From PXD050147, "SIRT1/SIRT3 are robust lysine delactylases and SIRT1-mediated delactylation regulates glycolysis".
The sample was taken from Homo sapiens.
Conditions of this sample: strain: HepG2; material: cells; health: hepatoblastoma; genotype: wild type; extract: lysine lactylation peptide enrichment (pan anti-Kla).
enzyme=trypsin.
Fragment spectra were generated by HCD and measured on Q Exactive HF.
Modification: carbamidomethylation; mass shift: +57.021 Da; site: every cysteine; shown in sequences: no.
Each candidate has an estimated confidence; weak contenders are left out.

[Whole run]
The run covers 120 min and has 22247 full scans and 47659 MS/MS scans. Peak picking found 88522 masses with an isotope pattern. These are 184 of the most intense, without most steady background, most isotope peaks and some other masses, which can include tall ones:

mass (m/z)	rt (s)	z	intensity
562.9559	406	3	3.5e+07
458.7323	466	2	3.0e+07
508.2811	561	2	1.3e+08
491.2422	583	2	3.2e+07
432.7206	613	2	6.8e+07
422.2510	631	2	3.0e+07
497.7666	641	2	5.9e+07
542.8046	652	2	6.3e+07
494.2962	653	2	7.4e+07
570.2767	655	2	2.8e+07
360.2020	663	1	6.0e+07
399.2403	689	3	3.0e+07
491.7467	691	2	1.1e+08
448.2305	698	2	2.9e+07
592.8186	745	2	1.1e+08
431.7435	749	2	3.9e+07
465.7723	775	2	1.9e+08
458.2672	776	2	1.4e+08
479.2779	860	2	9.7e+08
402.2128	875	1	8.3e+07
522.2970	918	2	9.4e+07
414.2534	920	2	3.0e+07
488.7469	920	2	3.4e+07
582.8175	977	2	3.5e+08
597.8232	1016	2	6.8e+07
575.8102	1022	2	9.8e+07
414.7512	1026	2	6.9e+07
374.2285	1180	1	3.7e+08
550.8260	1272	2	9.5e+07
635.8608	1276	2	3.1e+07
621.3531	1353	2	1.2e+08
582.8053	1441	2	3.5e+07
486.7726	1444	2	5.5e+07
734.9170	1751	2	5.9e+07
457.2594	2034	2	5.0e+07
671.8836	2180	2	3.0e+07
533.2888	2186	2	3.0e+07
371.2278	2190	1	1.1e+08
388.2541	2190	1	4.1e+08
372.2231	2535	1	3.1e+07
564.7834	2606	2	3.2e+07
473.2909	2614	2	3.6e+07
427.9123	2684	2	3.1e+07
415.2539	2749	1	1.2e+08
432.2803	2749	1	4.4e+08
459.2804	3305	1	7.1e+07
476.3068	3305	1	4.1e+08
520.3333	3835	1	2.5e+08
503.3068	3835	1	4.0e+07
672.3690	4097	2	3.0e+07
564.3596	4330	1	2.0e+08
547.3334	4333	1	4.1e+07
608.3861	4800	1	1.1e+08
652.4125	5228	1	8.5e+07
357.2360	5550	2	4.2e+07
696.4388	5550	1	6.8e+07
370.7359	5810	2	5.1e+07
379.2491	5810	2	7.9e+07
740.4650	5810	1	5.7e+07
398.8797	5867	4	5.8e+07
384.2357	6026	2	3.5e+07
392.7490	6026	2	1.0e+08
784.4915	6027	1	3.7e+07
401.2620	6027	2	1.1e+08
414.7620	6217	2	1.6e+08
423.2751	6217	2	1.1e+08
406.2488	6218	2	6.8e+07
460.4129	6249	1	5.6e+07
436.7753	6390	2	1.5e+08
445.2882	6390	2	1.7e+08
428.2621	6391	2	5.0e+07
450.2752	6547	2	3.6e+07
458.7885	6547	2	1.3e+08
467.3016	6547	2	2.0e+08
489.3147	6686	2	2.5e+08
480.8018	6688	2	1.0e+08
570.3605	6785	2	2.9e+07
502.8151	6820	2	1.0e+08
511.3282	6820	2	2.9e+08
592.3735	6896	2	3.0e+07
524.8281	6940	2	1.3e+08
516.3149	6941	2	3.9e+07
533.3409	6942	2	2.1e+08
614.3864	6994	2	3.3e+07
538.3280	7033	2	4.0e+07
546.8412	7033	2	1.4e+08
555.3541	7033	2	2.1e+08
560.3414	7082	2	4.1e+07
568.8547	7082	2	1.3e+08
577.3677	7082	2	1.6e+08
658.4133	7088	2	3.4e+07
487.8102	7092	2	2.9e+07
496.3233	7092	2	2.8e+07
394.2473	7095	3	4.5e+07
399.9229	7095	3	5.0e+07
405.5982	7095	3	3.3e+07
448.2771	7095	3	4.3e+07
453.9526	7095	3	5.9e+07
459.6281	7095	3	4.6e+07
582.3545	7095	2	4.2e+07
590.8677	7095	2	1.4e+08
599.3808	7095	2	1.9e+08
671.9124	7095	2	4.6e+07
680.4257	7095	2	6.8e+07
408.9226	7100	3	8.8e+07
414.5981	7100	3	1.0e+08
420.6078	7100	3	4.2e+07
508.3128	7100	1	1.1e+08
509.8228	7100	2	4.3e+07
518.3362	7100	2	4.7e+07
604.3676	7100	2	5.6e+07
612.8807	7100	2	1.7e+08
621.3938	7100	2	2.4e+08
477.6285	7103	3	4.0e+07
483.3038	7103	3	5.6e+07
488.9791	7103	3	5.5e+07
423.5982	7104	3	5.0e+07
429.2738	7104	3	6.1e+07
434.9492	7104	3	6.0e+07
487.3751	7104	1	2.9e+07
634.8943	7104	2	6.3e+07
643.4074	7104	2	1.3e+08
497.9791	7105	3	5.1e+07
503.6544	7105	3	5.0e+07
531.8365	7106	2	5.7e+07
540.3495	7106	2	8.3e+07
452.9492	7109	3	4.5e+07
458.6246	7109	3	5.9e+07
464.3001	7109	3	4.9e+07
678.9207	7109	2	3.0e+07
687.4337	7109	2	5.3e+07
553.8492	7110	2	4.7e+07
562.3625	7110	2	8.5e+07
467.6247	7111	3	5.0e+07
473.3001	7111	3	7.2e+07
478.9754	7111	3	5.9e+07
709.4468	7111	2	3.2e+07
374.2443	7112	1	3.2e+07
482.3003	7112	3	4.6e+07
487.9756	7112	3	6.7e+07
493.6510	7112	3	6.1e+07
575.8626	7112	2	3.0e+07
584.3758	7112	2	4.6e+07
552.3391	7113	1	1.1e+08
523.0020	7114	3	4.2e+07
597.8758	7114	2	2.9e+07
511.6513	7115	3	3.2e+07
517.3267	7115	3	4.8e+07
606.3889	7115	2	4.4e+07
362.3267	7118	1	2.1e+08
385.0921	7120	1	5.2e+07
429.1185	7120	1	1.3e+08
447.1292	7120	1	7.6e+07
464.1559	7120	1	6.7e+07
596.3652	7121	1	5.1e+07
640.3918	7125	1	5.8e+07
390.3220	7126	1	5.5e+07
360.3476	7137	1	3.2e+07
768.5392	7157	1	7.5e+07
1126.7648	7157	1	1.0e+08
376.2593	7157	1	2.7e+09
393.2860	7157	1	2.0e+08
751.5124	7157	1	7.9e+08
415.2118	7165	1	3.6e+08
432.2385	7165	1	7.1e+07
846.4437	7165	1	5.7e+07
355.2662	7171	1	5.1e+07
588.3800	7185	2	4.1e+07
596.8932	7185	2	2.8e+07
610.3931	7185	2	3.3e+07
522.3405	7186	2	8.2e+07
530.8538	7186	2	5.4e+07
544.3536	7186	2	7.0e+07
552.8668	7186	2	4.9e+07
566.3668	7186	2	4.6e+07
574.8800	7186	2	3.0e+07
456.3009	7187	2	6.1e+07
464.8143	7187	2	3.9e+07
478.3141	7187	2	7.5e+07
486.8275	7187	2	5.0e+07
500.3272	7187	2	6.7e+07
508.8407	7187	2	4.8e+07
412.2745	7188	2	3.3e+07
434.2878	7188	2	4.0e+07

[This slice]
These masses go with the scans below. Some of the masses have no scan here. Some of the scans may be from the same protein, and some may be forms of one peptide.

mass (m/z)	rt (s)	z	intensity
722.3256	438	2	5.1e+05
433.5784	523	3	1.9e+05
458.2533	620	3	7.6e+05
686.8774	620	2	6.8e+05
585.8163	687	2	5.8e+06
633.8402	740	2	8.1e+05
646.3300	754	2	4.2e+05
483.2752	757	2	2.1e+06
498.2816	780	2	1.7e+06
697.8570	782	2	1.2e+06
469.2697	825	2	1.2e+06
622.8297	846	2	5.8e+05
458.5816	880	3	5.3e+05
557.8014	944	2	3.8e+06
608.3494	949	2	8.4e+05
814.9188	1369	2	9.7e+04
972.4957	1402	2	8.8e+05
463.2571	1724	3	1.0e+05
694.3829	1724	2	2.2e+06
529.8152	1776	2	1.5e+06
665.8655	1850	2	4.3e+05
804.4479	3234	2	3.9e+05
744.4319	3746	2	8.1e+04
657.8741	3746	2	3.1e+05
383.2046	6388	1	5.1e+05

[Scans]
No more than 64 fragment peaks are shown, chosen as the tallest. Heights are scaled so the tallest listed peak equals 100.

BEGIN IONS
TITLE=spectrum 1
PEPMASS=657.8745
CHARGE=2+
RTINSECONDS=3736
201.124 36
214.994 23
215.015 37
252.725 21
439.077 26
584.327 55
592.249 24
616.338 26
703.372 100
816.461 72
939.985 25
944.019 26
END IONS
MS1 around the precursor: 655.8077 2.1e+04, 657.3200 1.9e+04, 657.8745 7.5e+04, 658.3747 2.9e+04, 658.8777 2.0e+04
Peaks accounted for:
ion	m/z
y(5)	616.34
y(6) +S	703.37
y(7) +L	816.46
b(2) +TV	201.12
Proposed peptide: TVANLLSGK[Lactyl]SPR
How sure: less likely, 35%
From: Treacle protein (TCOF1, Q13428), if the peptide is right

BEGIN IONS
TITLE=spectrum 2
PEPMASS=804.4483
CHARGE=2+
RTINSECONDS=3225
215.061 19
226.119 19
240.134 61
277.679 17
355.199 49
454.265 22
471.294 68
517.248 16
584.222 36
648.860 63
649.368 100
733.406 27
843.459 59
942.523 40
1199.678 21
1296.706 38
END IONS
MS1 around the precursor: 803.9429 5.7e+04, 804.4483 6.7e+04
Peaks accounted for:
ion	m/z
y(4)	471.29
y(8)	843.46
y(9) +V	942.52
y(11) +GK[Lactyl]	1199.68
y(12) +P	1296.71
y(12)^2	648.86
b(3) +AAP	240.13
y(4)-NH3	454.27
internal PQ	226.12
internal PGK[Lactyl]	355.20
Proposed peptide: AAPAPGK[Lactyl]VGDVTPQVK at M+1
How sure: about even, 40%
From: Treacle protein (TCOF1, Q13428), if the peptide is right

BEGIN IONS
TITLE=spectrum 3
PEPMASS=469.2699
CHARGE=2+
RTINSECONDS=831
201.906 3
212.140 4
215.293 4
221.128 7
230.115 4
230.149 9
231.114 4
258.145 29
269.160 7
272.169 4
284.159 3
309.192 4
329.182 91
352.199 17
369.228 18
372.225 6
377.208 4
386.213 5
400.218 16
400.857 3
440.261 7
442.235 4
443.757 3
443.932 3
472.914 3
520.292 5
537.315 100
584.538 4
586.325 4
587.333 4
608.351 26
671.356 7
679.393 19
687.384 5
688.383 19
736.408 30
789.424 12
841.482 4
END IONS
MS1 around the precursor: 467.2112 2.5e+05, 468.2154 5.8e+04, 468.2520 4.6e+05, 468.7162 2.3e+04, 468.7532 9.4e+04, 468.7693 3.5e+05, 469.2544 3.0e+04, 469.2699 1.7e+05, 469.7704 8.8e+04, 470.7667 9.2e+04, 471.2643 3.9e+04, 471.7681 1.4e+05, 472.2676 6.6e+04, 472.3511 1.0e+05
Peaks accounted for:
ion	m/z
y(2) +PR	272.17
y(3) +P	369.23
y(4) +A	440.26
y(5) +P	537.32
y(5)^2	269.16
y(6) +A	608.35
y(7) +A	679.39
y(8) +G	736.41
b(2) +K[Lactyl]G	258.15
b(3) +A	329.18
b(4) +A	400.22
y(3)-NH3	352.20
y(5)-NH3	520.29
a(2)	230.15
a(4)	372.23
Proposed peptide: K[Lactyl]GAAPAPPR at M+1
How sure: highly likely, 90%
From: Treacle protein (TCOF1, Q13428)

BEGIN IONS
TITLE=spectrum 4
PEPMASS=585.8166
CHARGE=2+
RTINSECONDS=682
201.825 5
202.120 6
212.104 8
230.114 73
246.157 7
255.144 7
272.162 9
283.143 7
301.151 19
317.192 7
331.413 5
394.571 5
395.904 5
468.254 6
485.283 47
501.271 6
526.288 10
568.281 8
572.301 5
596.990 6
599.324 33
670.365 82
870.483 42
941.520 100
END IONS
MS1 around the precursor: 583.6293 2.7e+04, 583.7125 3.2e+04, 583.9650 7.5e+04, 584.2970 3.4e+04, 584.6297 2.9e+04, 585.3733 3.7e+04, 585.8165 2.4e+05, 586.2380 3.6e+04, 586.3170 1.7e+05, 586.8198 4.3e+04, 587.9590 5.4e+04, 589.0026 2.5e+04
Peaks accounted for:
ion	m/z
y(2) +AR	246.16
y(3) +A	317.19
y(5) +PA	485.28
y(6) +N	599.32
y(7) +A	670.37
y(8) +K[Lactyl]	870.48
y(9) +A	941.52
b(2) +TQ	230.11
b(3) +A	301.15
b(4) +K[Lactyl]	501.27
b(5) +A	572.30
y(5)-NH3	468.25
b(2)-H2O	212.10
b(3)-H2O	283.14
a(2)	202.12
internal AK[Lactyl]	272.16
Proposed peptide: TQAK[Lactyl]ANPAAAR
How sure: highly likely, 90%
From: Treacle protein (TCOF1, Q13428)

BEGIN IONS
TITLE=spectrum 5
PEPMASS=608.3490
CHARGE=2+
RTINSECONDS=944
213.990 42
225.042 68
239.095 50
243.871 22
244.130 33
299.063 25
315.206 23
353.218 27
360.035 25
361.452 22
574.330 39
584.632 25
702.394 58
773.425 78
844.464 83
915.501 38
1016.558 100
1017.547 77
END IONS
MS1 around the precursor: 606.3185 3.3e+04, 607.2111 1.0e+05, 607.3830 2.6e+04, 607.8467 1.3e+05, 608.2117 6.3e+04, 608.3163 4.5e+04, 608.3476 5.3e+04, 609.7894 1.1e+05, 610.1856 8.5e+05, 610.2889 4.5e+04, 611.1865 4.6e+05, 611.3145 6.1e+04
Peaks accounted for:
ion	m/z
y(4)	574.33
y(5) +Q	702.39
y(6) +A	773.43
y(7) +A	844.46
y(8) +A	915.50
y(9) +T	1016.56
b(4)-H2O	353.22
internal TAA	244.13
Proposed peptide: VVTAAAQAK[Lactyl]QR at M+1
How sure: highly likely, 90%
From: Treacle protein (TCOF1, Q13428)

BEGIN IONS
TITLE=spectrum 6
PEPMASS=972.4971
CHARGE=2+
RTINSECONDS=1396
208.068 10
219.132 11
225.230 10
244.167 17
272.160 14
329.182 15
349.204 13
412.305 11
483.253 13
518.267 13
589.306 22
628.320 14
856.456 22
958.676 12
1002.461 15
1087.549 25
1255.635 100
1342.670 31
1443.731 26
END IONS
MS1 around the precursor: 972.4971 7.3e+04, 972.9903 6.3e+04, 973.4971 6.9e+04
Peaks accounted for:
ion	m/z
y(5)	518.27
y(6) +A	589.31
y(9) +PAV	856.46
y(12) +GSS	1087.55
y(14) +PA	1255.64
y(14)^2	628.32
y(15) +S	1342.67
y(16) +T	1443.73
b(2) +K[Lactyl]A	272.16
b(3) +G	329.18
b(5)-H2O	483.25
a(2)	244.17
Proposed peptide: K[Lactyl]AGTATSPAGSSPAVAGGTQR
How sure: about even, 40%
From: Treacle protein (TCOF1, Q13428), if the peptide is right

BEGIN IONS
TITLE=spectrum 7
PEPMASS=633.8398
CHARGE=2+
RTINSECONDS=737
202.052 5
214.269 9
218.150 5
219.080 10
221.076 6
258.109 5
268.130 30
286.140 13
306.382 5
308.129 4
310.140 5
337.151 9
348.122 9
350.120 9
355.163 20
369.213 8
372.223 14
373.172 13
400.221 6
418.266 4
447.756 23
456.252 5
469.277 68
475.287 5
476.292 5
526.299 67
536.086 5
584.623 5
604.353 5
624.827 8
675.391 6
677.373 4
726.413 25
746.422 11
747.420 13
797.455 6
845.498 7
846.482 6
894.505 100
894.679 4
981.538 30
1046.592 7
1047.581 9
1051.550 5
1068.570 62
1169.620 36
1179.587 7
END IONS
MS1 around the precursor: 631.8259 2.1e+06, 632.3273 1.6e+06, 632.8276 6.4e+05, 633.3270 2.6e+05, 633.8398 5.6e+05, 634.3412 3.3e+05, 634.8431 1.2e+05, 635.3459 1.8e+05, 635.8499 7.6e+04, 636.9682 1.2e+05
Peaks accounted for:
ion	m/z
y(3) +PQK	372.22
y(4) +P	469.28
y(5) +G	526.30
y(6) +K[Lactyl]	726.41
y(7) +A	797.46
y(8) +P	894.51
y(8)^2	447.76
y(9) +S	981.54
y(10) +S	1068.57
y(11) +T	1169.62
b(3) +PTS	286.14
b(4) +S	373.17
y(10)-NH3	1051.55
b(3)-H2O	268.13
b(4)-H2O	355.16
internal PAK[Lactyl]	369.21
Proposed peptide: PTSSPAK[Lactyl]GPPQK
How sure: highly likely, 90%
From: Treacle protein (TCOF1, Q13428)

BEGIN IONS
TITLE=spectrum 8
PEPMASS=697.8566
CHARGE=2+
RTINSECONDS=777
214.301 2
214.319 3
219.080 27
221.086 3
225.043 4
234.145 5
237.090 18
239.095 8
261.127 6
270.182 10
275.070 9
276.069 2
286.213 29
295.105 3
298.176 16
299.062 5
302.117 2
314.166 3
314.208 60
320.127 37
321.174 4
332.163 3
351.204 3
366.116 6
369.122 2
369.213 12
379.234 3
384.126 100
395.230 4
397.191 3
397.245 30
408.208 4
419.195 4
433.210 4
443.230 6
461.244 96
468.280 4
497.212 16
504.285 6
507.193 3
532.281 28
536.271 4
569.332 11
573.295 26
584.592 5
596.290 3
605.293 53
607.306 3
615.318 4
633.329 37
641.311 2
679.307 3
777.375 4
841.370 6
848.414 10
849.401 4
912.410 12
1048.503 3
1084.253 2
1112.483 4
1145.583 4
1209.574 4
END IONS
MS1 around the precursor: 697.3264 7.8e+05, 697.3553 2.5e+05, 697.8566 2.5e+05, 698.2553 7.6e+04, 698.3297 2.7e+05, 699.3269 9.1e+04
Peaks accounted for:
ion	m/z
y(2) +SK	234.15
y(3) +S	321.17
y(4) +S	408.21
y(6) +GA	536.27
y(7) +A	607.31
y(9) +SM[Oxidation]	841.37
y(10) +A	912.41
y(12) +PK[Lactyl]	1209.57
y(12)^2	605.29
y(9)-CH4SO	777.38
y(10)-CH4SO	848.41
y(12)-CH4SO	1145.58
y(12)-CH4SO^2	573.30
y(12)-H2O^2	596.29
internal APK[Lactyl]	369.21
Proposed peptide: IAPK[Lactyl]ASM[Oxidation]AGASSSK at M+1
How sure: highly likely, 90%
From: Treacle protein (TCOF1, Q13428)

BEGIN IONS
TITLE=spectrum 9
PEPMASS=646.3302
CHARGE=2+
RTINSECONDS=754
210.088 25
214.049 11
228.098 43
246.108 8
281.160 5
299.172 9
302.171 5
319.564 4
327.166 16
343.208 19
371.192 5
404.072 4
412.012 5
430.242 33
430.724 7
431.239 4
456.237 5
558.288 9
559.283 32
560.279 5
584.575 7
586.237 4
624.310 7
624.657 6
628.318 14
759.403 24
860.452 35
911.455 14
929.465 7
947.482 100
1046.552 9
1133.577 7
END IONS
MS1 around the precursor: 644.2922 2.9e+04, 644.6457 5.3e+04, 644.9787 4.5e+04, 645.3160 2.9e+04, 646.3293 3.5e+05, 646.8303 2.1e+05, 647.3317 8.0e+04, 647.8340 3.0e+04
Peaks accounted for:
ion	m/z
y(3) +PAR	343.21
y(4) +S	430.24
y(5) +E	559.28
y(6) +K[Lactyl]	759.40
y(7) +T	860.45
y(7)^2	430.72
y(8) +S	947.48
y(9) +V	1046.55
y(10) +S	1133.58
b(3) +ASS	246.11
y(6)-H2O^2	371.19
y(8)-H2O	929.47
y(10)-H2O^2	558.29
b(3)-H2O	228.10
b(4)-H2O	327.17
internal TK[Lactyl]	302.17
Proposed peptide: ASSVSTK[Lactyl]ESPAR
How sure: highly likely, 90%
From: Treacle protein (TCOF1, Q13428)

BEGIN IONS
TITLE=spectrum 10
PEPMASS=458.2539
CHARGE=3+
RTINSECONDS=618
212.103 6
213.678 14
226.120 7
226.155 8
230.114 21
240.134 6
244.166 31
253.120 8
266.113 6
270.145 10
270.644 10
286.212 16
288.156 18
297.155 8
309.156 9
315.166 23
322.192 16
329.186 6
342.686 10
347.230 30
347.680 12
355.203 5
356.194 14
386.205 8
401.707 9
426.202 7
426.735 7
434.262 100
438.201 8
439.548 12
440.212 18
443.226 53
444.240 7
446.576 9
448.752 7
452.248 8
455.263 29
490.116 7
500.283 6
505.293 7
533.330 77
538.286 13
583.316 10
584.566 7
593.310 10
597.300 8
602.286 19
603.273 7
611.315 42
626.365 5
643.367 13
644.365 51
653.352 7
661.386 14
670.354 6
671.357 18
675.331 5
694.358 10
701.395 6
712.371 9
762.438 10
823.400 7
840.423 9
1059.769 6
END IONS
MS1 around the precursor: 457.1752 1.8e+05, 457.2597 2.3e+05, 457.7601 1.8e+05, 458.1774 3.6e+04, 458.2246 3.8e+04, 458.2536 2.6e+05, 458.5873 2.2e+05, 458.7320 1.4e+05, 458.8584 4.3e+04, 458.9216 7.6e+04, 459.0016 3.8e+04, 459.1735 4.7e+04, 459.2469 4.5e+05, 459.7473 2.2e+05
Peaks accounted for:
ion	m/z
y(2) +K[Lactyl]K	347.23
y(3) +S	434.26
y(4) +V	533.33
y(5) +Q	661.39
y(6) +T	762.44
b(3) +KQE	386.21
b(4) +G	443.23
b(5)^2 +P	270.64
b(6) +A	611.32
b(7) +T	712.37
b(8) +Q	840.42
y(5)-NH3	644.37
y(5)-H2O^2	322.19
b(2)-NH3	240.13
b(4)-NH3	426.20
b(6)-H2O	593.31
b(6)-H2O^2	297.16
b(7)-H2O	694.36
b(7)-H2O^2	347.68
b(8)-NH3	823.40
prec-H2O^3	452.25
internal TQ-H2O	212.10
internal GPA	226.12
internal TQ	230.11
internal PAT	270.15
internal SK[Lactyl]	288.16
internal QVS	315.17
Proposed peptide: KQEGPATQVSK[Lactyl]K
How sure: highly likely, 85%
Could also be: KQEGPATQVSKK[Lactyl] (less likely, 5%)
The site of the modification is ambiguous.
From: Treacle protein (TCOF1, Q13428)

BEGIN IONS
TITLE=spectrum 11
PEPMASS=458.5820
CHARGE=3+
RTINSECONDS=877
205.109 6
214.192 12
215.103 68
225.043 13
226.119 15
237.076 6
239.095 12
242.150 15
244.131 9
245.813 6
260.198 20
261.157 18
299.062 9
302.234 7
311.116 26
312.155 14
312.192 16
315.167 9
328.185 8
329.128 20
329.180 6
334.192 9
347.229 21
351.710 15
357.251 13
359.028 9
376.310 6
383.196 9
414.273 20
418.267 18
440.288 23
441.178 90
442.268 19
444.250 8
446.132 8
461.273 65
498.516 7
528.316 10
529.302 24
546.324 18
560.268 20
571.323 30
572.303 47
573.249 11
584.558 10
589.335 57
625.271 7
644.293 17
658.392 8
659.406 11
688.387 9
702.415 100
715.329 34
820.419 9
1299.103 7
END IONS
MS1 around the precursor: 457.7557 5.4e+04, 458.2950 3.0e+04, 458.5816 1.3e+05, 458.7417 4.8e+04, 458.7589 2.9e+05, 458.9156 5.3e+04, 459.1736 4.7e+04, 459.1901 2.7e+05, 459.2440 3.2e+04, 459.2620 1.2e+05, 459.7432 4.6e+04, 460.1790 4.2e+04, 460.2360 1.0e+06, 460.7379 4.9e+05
Peaks accounted for:
ion	m/z
y(2) +K[Lactyl]K	347.23
y(3) +A	418.27
y(4) +Q	546.32
y(5) +L	659.41
b(3) +KAE	329.18
b(5) +ED	573.25
b(6) +A	644.29
b(7) +A	715.33
y(4)-H2O	528.32
y(4)-NH3	529.30
b(3)-NH3	312.16
Proposed peptide: KAEEDAALQAK[Lactyl]K
How sure: more likely than not, 65%
Could also be: KAEEDAALQAKK[Lactyl] (less likely, 10%)
The site of the modification is ambiguous.
From: Treacle protein (TCOF1, Q13428), if the peptide is right

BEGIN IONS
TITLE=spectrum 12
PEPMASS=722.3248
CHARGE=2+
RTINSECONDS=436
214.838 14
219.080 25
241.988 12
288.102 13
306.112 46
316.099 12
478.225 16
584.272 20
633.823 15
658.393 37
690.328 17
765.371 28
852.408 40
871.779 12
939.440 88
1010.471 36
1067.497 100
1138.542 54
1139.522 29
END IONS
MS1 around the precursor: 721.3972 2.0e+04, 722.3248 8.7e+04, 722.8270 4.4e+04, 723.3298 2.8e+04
Peaks accounted for:
ion	m/z
y(4)	478.23
y(6) +SK[Lactyl]	765.37
y(7) +S	852.41
y(8) +S	939.44
y(9) +A	1010.47
y(10) +G	1067.50
y(11) +A	1138.54
b(3) +ASM[Oxidation]	306.11
b(3)-H2O	288.10
prec-CH4SO^2	690.33
internal M[Oxidation]A	219.08
Proposed peptide: ASM[Oxidation]AGASSSK[Lactyl]ESSR
How sure: highly likely, 90%
From: Treacle protein (TCOF1, Q13428)

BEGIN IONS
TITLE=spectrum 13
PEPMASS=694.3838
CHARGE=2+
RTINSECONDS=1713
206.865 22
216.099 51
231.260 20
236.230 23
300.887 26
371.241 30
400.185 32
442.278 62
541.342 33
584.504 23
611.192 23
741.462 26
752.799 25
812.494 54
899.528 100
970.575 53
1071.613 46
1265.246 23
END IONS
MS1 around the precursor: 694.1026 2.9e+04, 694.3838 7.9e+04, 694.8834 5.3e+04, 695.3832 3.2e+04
Peaks accounted for:
ion	m/z
y(3) +PVR	371.24
y(4) +A	442.28
y(5) +V	541.34
y(6) +K[Lactyl]	741.46
y(7) +A	812.49
y(8) +S	899.53
y(9) +A	970.58
y(10) +T	1071.61
b(2) +TN	216.10
b(4)-H2O	400.19
Proposed peptide: TNTTASAK[Lactyl]VAPVR
How sure: highly likely, 90%
From: Treacle protein (TCOF1, Q13428)

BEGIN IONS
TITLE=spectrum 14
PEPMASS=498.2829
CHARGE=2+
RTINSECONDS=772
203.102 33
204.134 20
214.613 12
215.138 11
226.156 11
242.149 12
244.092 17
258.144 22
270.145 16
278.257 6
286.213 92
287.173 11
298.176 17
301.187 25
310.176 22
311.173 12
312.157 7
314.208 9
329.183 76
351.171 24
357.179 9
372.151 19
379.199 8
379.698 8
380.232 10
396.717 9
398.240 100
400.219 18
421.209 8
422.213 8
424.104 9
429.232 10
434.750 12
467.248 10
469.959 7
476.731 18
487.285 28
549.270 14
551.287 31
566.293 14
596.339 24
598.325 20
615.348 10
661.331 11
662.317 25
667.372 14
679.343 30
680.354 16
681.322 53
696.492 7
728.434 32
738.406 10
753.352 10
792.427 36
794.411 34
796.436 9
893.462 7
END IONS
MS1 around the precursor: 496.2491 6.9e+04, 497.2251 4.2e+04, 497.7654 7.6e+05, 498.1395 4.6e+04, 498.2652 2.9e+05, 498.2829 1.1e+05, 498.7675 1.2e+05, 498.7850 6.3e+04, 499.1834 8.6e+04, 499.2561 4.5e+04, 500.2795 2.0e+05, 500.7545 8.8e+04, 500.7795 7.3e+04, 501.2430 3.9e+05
Peaks accounted for:
ion	m/z
y(2) +GK	204.13
y(3) +P	301.19
y(4) +P	398.24
y(6) +PT	596.34
y(7) +A	667.37
y(8) +A	738.41
b(2) +K[Lactyl]G	258.14
b(3) +A	329.18
b(4) +A	400.22
b(6) +PT	598.33
b(8) +PP	792.43
b(8)^2	396.72
y(4)-H2O	380.23
b(3)-H2O	311.17
b(3)-NH3	312.16
internal APT	270.15
Proposed peptide: K[Lactyl]GAAPTPPGK
How sure: highly likely, 90%
From: Treacle protein (TCOF1, Q13428)

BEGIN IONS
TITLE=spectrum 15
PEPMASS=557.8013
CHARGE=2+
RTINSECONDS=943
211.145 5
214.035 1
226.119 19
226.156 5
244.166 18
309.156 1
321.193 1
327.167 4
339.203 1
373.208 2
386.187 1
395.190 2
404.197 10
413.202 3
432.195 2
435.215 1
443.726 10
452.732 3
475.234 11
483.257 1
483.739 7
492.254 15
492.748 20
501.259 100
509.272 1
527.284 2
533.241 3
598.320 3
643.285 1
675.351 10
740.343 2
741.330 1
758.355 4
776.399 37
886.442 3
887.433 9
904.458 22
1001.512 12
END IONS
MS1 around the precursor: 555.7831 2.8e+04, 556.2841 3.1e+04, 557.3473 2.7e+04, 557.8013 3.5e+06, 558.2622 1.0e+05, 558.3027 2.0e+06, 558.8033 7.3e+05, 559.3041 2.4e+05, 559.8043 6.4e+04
Peaks accounted for:
ion	m/z
y(2) +PK	244.17
y(3) +C	404.20
y(4) +A	475.23
y(5) +K[Lactyl]	675.35
y(6) +T	776.40
y(7) +Q	904.46
y(7)^2	452.73
y(8) +P	1001.51
y(8)^2	501.26
b(2) +IP	211.15
b(3) +Q	339.20
y(2)-H2O	226.16
y(3)-H2O	386.19
y(7)-H2O	886.44
y(7)-NH3	887.43
y(7)-H2O^2	443.73
y(8)-H2O^2	492.25
y(8)-NH3^2	492.75
b(3)-H2O	321.19
internal PQ	226.12
internal PQT-H2O	309.16
internal PQT	327.17
internal TK[Lactyl]A	373.21
internal K[Lactyl]AC	432.20
internal PQTK[Lactyl]	527.28
internal TK[Lactyl]AC	533.24
internal PQTK[Lactyl]A	598.32
internal PQTK[Lactyl]AC	758.36
Proposed peptide: IPQTK[Lactyl]ACPK
How sure: highly likely, 90%
From: Treacle protein (TCOF1, Q13428)

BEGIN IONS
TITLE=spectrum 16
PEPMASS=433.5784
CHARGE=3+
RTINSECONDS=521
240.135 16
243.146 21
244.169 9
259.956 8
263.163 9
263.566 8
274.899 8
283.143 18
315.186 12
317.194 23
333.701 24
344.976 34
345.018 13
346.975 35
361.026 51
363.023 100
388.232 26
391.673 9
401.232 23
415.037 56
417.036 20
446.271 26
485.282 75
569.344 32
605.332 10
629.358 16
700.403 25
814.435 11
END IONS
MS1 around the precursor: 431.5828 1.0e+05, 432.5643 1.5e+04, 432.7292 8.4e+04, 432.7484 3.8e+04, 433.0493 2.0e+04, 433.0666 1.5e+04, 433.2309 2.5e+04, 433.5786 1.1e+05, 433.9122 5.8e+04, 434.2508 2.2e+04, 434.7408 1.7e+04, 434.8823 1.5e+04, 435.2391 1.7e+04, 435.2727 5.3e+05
Peaks accounted for:
ion	m/z
y(3) +AAR	317.19
y(4) +A	388.23
y(5) +P	485.28
y(5)^2	243.15
b(5)	629.36
b(5)^2	315.19
b(6) +A	700.40
b(7) +N	814.44
internal PAA	240.14
internal ANP	283.14
Proposed peptide: KTQAK[Lactyl]ANPAAAR
How sure: less likely, 35%
Could also be: K[Lactyl]TQAKANPAAAR (less likely, 5%)
The site of the modification is ambiguous.
From: Treacle protein (TCOF1, Q13428), if the peptide is right

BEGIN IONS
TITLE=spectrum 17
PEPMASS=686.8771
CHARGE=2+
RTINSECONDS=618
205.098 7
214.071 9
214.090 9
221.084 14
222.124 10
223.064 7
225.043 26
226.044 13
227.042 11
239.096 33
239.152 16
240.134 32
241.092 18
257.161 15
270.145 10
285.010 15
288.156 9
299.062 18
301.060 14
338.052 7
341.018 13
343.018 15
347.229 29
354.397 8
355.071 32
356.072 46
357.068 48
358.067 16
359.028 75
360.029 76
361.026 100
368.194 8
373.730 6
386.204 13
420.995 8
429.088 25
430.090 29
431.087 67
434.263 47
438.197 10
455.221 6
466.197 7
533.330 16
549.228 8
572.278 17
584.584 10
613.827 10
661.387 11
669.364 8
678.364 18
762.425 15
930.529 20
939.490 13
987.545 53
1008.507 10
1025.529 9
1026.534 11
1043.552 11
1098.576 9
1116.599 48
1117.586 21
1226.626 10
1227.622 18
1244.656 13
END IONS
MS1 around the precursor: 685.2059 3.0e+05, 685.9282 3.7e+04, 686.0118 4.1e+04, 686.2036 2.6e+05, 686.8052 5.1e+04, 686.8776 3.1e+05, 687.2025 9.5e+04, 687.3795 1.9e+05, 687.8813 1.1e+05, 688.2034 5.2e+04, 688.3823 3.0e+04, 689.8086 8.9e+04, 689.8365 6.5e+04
The same neutral mass as scan 10, at another charge and at about the same time. Recurring here: scan 10's b(3), y(2), y(3), y(4), y(5) and y(6).
Peaks accounted for:
ion	m/z
y(2) +K[Lactyl]K	347.23
y(3) +S	434.26
y(4) +V	533.33
y(5) +Q	661.39
y(6) +T	762.43
y(8) +PA	930.53
y(9) +G	987.55
y(10) +E	1116.60
y(11) +Q	1244.66
b(2) +KQ	257.16
b(3) +E	386.20
b(9)	939.49
b(10) +S	1026.53
b(11) +K[Lactyl]	1226.63
b(11)^2	613.83
y(10)-H2O	1098.58
y(11)-NH3	1227.62
b(2)-H2O	239.15
b(2)-NH3	240.13
b(3)-H2O	368.19
b(10)-H2O	1008.51
prec-NH3^2	678.36
internal PAT	270.15
Proposed peptide: KQEGPATQVSK[Lactyl]K
How sure: highly likely, 90%
From: Treacle protein (TCOF1, Q13428)

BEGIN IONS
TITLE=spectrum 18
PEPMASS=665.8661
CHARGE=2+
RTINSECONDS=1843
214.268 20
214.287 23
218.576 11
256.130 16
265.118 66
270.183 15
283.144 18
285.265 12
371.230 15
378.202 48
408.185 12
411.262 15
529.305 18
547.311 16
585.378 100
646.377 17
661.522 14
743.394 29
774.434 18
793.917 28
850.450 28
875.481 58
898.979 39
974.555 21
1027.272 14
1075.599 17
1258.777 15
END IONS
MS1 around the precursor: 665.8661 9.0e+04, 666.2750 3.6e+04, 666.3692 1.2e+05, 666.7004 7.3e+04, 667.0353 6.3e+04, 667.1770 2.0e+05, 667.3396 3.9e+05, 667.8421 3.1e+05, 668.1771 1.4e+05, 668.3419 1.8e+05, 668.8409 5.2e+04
Peaks accounted for:
ion	m/z
y(4)	547.31
y(5) +V	646.38
y(6) +Q	774.43
y(7) +T	875.48
y(8) +V	974.56
y(9) +T	1075.60
b(3) +TGP	256.13
y(4)-H2O	529.31
internal VK[Lactyl]A	371.23
Proposed peptide: TGPTVTQVK[Lactyl]AEK
How sure: more likely than not, 70%
From: Treacle protein (TCOF1, Q13428), if the peptide is right

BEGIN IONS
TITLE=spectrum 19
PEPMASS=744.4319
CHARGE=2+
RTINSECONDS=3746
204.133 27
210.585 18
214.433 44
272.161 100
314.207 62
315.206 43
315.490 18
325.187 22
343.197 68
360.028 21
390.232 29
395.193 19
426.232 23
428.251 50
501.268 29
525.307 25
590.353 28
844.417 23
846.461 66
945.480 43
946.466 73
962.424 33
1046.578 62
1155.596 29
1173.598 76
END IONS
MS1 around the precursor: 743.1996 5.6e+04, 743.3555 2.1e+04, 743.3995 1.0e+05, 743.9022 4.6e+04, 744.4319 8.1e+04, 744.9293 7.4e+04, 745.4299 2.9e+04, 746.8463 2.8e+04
Peaks accounted for:
ion	m/z
y(2) +GK	204.13
y(4) +SV	390.23
y(5) +K[Lactyl]	590.35
y(8) +GQA	846.46
y(10) +TV	1046.58
b(3) +TGL	272.16
b(4) +A	343.20
b(4)-H2O	325.19
b(6)-H2O	525.31
Proposed peptide: TGLAVTVGQAK[Lactyl]SVGK
How sure: more likely than not, 75%
From: Treacle protein (TCOF1, Q13428), if the peptide is right

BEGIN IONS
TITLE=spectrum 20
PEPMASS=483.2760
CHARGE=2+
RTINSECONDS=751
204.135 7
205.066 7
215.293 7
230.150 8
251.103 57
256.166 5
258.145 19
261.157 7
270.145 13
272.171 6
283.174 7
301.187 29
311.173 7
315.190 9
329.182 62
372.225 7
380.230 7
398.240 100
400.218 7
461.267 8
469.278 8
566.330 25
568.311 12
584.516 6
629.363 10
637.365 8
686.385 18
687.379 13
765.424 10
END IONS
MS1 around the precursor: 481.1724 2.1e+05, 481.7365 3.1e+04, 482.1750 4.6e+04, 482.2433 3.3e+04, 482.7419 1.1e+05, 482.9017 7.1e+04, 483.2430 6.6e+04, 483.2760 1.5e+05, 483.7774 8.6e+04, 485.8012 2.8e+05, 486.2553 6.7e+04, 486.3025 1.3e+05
Peaks accounted for:
ion	m/z
y(2) +GK	204.14
y(3) +P	301.19
y(4) +P	398.24
y(5) +A	469.28
y(6) +P	566.33
y(7) +A	637.37
y(9) +GA	765.42
b(2) +K[Lactyl]G	258.15
b(3) +A	329.18
b(4) +A	400.22
b(6) +PA	568.31
y(4)-H2O	380.23
b(3)-H2O	311.17
a(2)	230.15
a(4)	372.23
Proposed peptide: K[Lactyl]GAAPAPPGK
How sure: highly likely, 90%
From: Treacle protein (TCOF1, Q13428)

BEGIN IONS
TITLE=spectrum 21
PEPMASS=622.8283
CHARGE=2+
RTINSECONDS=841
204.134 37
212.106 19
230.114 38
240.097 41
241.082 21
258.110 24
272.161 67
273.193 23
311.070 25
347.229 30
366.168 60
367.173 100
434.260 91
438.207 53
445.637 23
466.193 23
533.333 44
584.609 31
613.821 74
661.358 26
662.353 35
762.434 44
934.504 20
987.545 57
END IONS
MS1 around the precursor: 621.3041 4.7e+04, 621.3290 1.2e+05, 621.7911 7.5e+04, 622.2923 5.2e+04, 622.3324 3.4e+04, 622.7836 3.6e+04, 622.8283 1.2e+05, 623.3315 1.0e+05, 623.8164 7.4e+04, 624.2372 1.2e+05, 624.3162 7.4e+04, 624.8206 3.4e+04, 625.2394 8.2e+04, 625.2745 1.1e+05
Compared with scan 17, this peptide measures about 128.10 Da lighter. Shared peaks include that scan's y(2), y(3), y(4), y(6) and y(9). Moved by the same mass: that scan's b(3) to 258.11 (b(2) here).
Peaks accounted for:
ion	m/z
y(2) +K[Lactyl]K	347.23
y(3) +S	434.26
y(4) +V	533.33
y(6) +TQ	762.43
y(9) +GPA	987.55
b(2) +QE	258.11
b(2)-H2O	240.10
b(2)-NH3	241.08
b(5)-NH3	466.19
a(2)	230.11
prec-H2O^2	613.82
Proposed peptide: QEGPATQVSK[Lactyl]K
How sure: more likely than not, 80%
Could also be: QEGPATQVSKK[Lactyl] (less likely, 5%)
The site of the modification is ambiguous.
From: Treacle protein (TCOF1, Q13428)

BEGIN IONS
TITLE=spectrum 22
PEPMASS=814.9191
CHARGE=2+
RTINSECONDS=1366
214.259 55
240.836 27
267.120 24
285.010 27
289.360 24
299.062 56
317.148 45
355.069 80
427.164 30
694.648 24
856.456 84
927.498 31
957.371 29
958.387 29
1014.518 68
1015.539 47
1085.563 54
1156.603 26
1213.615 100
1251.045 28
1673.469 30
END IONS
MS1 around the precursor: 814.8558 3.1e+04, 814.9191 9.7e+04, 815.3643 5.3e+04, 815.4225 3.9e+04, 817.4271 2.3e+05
Peaks accounted for:
ion	m/z
y(7)	856.46
y(8) +A	927.50
y(9) +S	1014.52
y(10) +A	1085.56
y(11) +A	1156.60
y(12) +G	1213.62
b(3) +TSQ	317.15
Proposed peptide: TSQVGAASAPAK[Lactyl]ESPR
How sure: less likely, 35%
From: Treacle protein (TCOF1, Q13428), if the peptide is right

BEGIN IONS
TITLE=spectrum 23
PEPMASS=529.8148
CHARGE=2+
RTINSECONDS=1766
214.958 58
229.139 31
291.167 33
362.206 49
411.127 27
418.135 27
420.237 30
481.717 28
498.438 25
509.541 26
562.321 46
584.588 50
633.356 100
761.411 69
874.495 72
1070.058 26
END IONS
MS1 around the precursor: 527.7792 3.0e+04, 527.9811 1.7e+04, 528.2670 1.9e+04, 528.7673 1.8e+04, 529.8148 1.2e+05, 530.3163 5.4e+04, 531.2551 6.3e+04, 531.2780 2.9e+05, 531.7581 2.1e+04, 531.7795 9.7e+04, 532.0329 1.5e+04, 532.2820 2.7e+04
Peaks accounted for:
ion	m/z
y(3) +SGK	291.17
y(4) +A	362.21
y(5) +K[Lactyl]	562.32
y(6) +A	633.36
y(7) +Q	761.41
y(8) +L	874.50
Proposed peptide: ALLQAK[Lactyl]ASGK
How sure: highly likely, 90%
From: Treacle protein (TCOF1, Q13428)

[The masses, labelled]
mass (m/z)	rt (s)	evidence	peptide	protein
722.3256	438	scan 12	ASM[Oxidation]AGASSSK[Lactyl]ESSR	TCOF1
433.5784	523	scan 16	KTQAK[Lactyl]ANPAAAR (only a guess)	TCOF1, if the peptide is right
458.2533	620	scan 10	KQEGPATQVSK[Lactyl]K (site uncertain)	TCOF1
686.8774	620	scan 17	KQEGPATQVSK[Lactyl]K	TCOF1
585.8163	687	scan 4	TQAK[Lactyl]ANPAAAR	TCOF1
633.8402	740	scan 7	PTSSPAK[Lactyl]GPPQK	TCOF1
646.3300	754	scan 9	ASSVSTK[Lactyl]ESPAR	TCOF1
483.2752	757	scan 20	K[Lactyl]GAAPAPPGK	TCOF1
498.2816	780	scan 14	K[Lactyl]GAAPTPPGK	TCOF1
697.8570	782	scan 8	IAPK[Lactyl]ASM[Oxidation]AGASSSK at M+1	TCOF1
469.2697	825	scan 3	K[Lactyl]GAAPAPPR at M+1	TCOF1
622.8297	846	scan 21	QEGPATQVSK[Lactyl]K (site uncertain)	TCOF1
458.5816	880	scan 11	KAEEDAALQAK[Lactyl]K (uncertain)	TCOF1, if the peptide is right
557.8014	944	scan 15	IPQTK[Lactyl]ACPK	TCOF1
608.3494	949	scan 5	VVTAAAQAK[Lactyl]QR at M+1	TCOF1
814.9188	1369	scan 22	TSQVGAASAPAK[Lactyl]ESPR (only a guess)	TCOF1, if the peptide is right
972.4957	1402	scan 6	K[Lactyl]AGTATSPAGSSPAVAGGTQR (only a guess)	TCOF1, if the peptide is right
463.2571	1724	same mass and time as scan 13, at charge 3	TNTTASAK[Lactyl]VAPVR	TCOF1
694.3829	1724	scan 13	TNTTASAK[Lactyl]VAPVR	TCOF1
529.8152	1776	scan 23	ALLQAK[Lactyl]ASGK	TCOF1
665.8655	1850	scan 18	TGPTVTQVK[Lactyl]AEK (uncertain)	TCOF1, if the peptide is right
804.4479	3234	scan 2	AAPAPGK[Lactyl]VGDVTPQVK at M+1 (only a guess)	TCOF1, if the peptide is right
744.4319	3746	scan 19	TGLAVTVGQAK[Lactyl]SVGK (uncertain)	TCOF1, if the peptide is right
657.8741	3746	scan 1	TVANLLSGK[Lactyl]SPR (only a guess)	TCOF1, if the peptide is right
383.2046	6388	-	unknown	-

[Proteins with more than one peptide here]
- Scans 3, 4, 5, 7, 8, 9, 10, 12, 13, 14, 15, 17, 20, 21 and 23: 14 peptides of Treacle protein (TCOF1, Q13428). These scans cover residues 225-236, 358-367, 384-393, 449-457, 580-591, 638-646, 648-660, 788-798, 812-822, 909-918, 1031-1048 and 1054-1065 of its 1488 residues. Scans 1, 2, 6, 11, 16, 18, 19 and 22 may belong here too.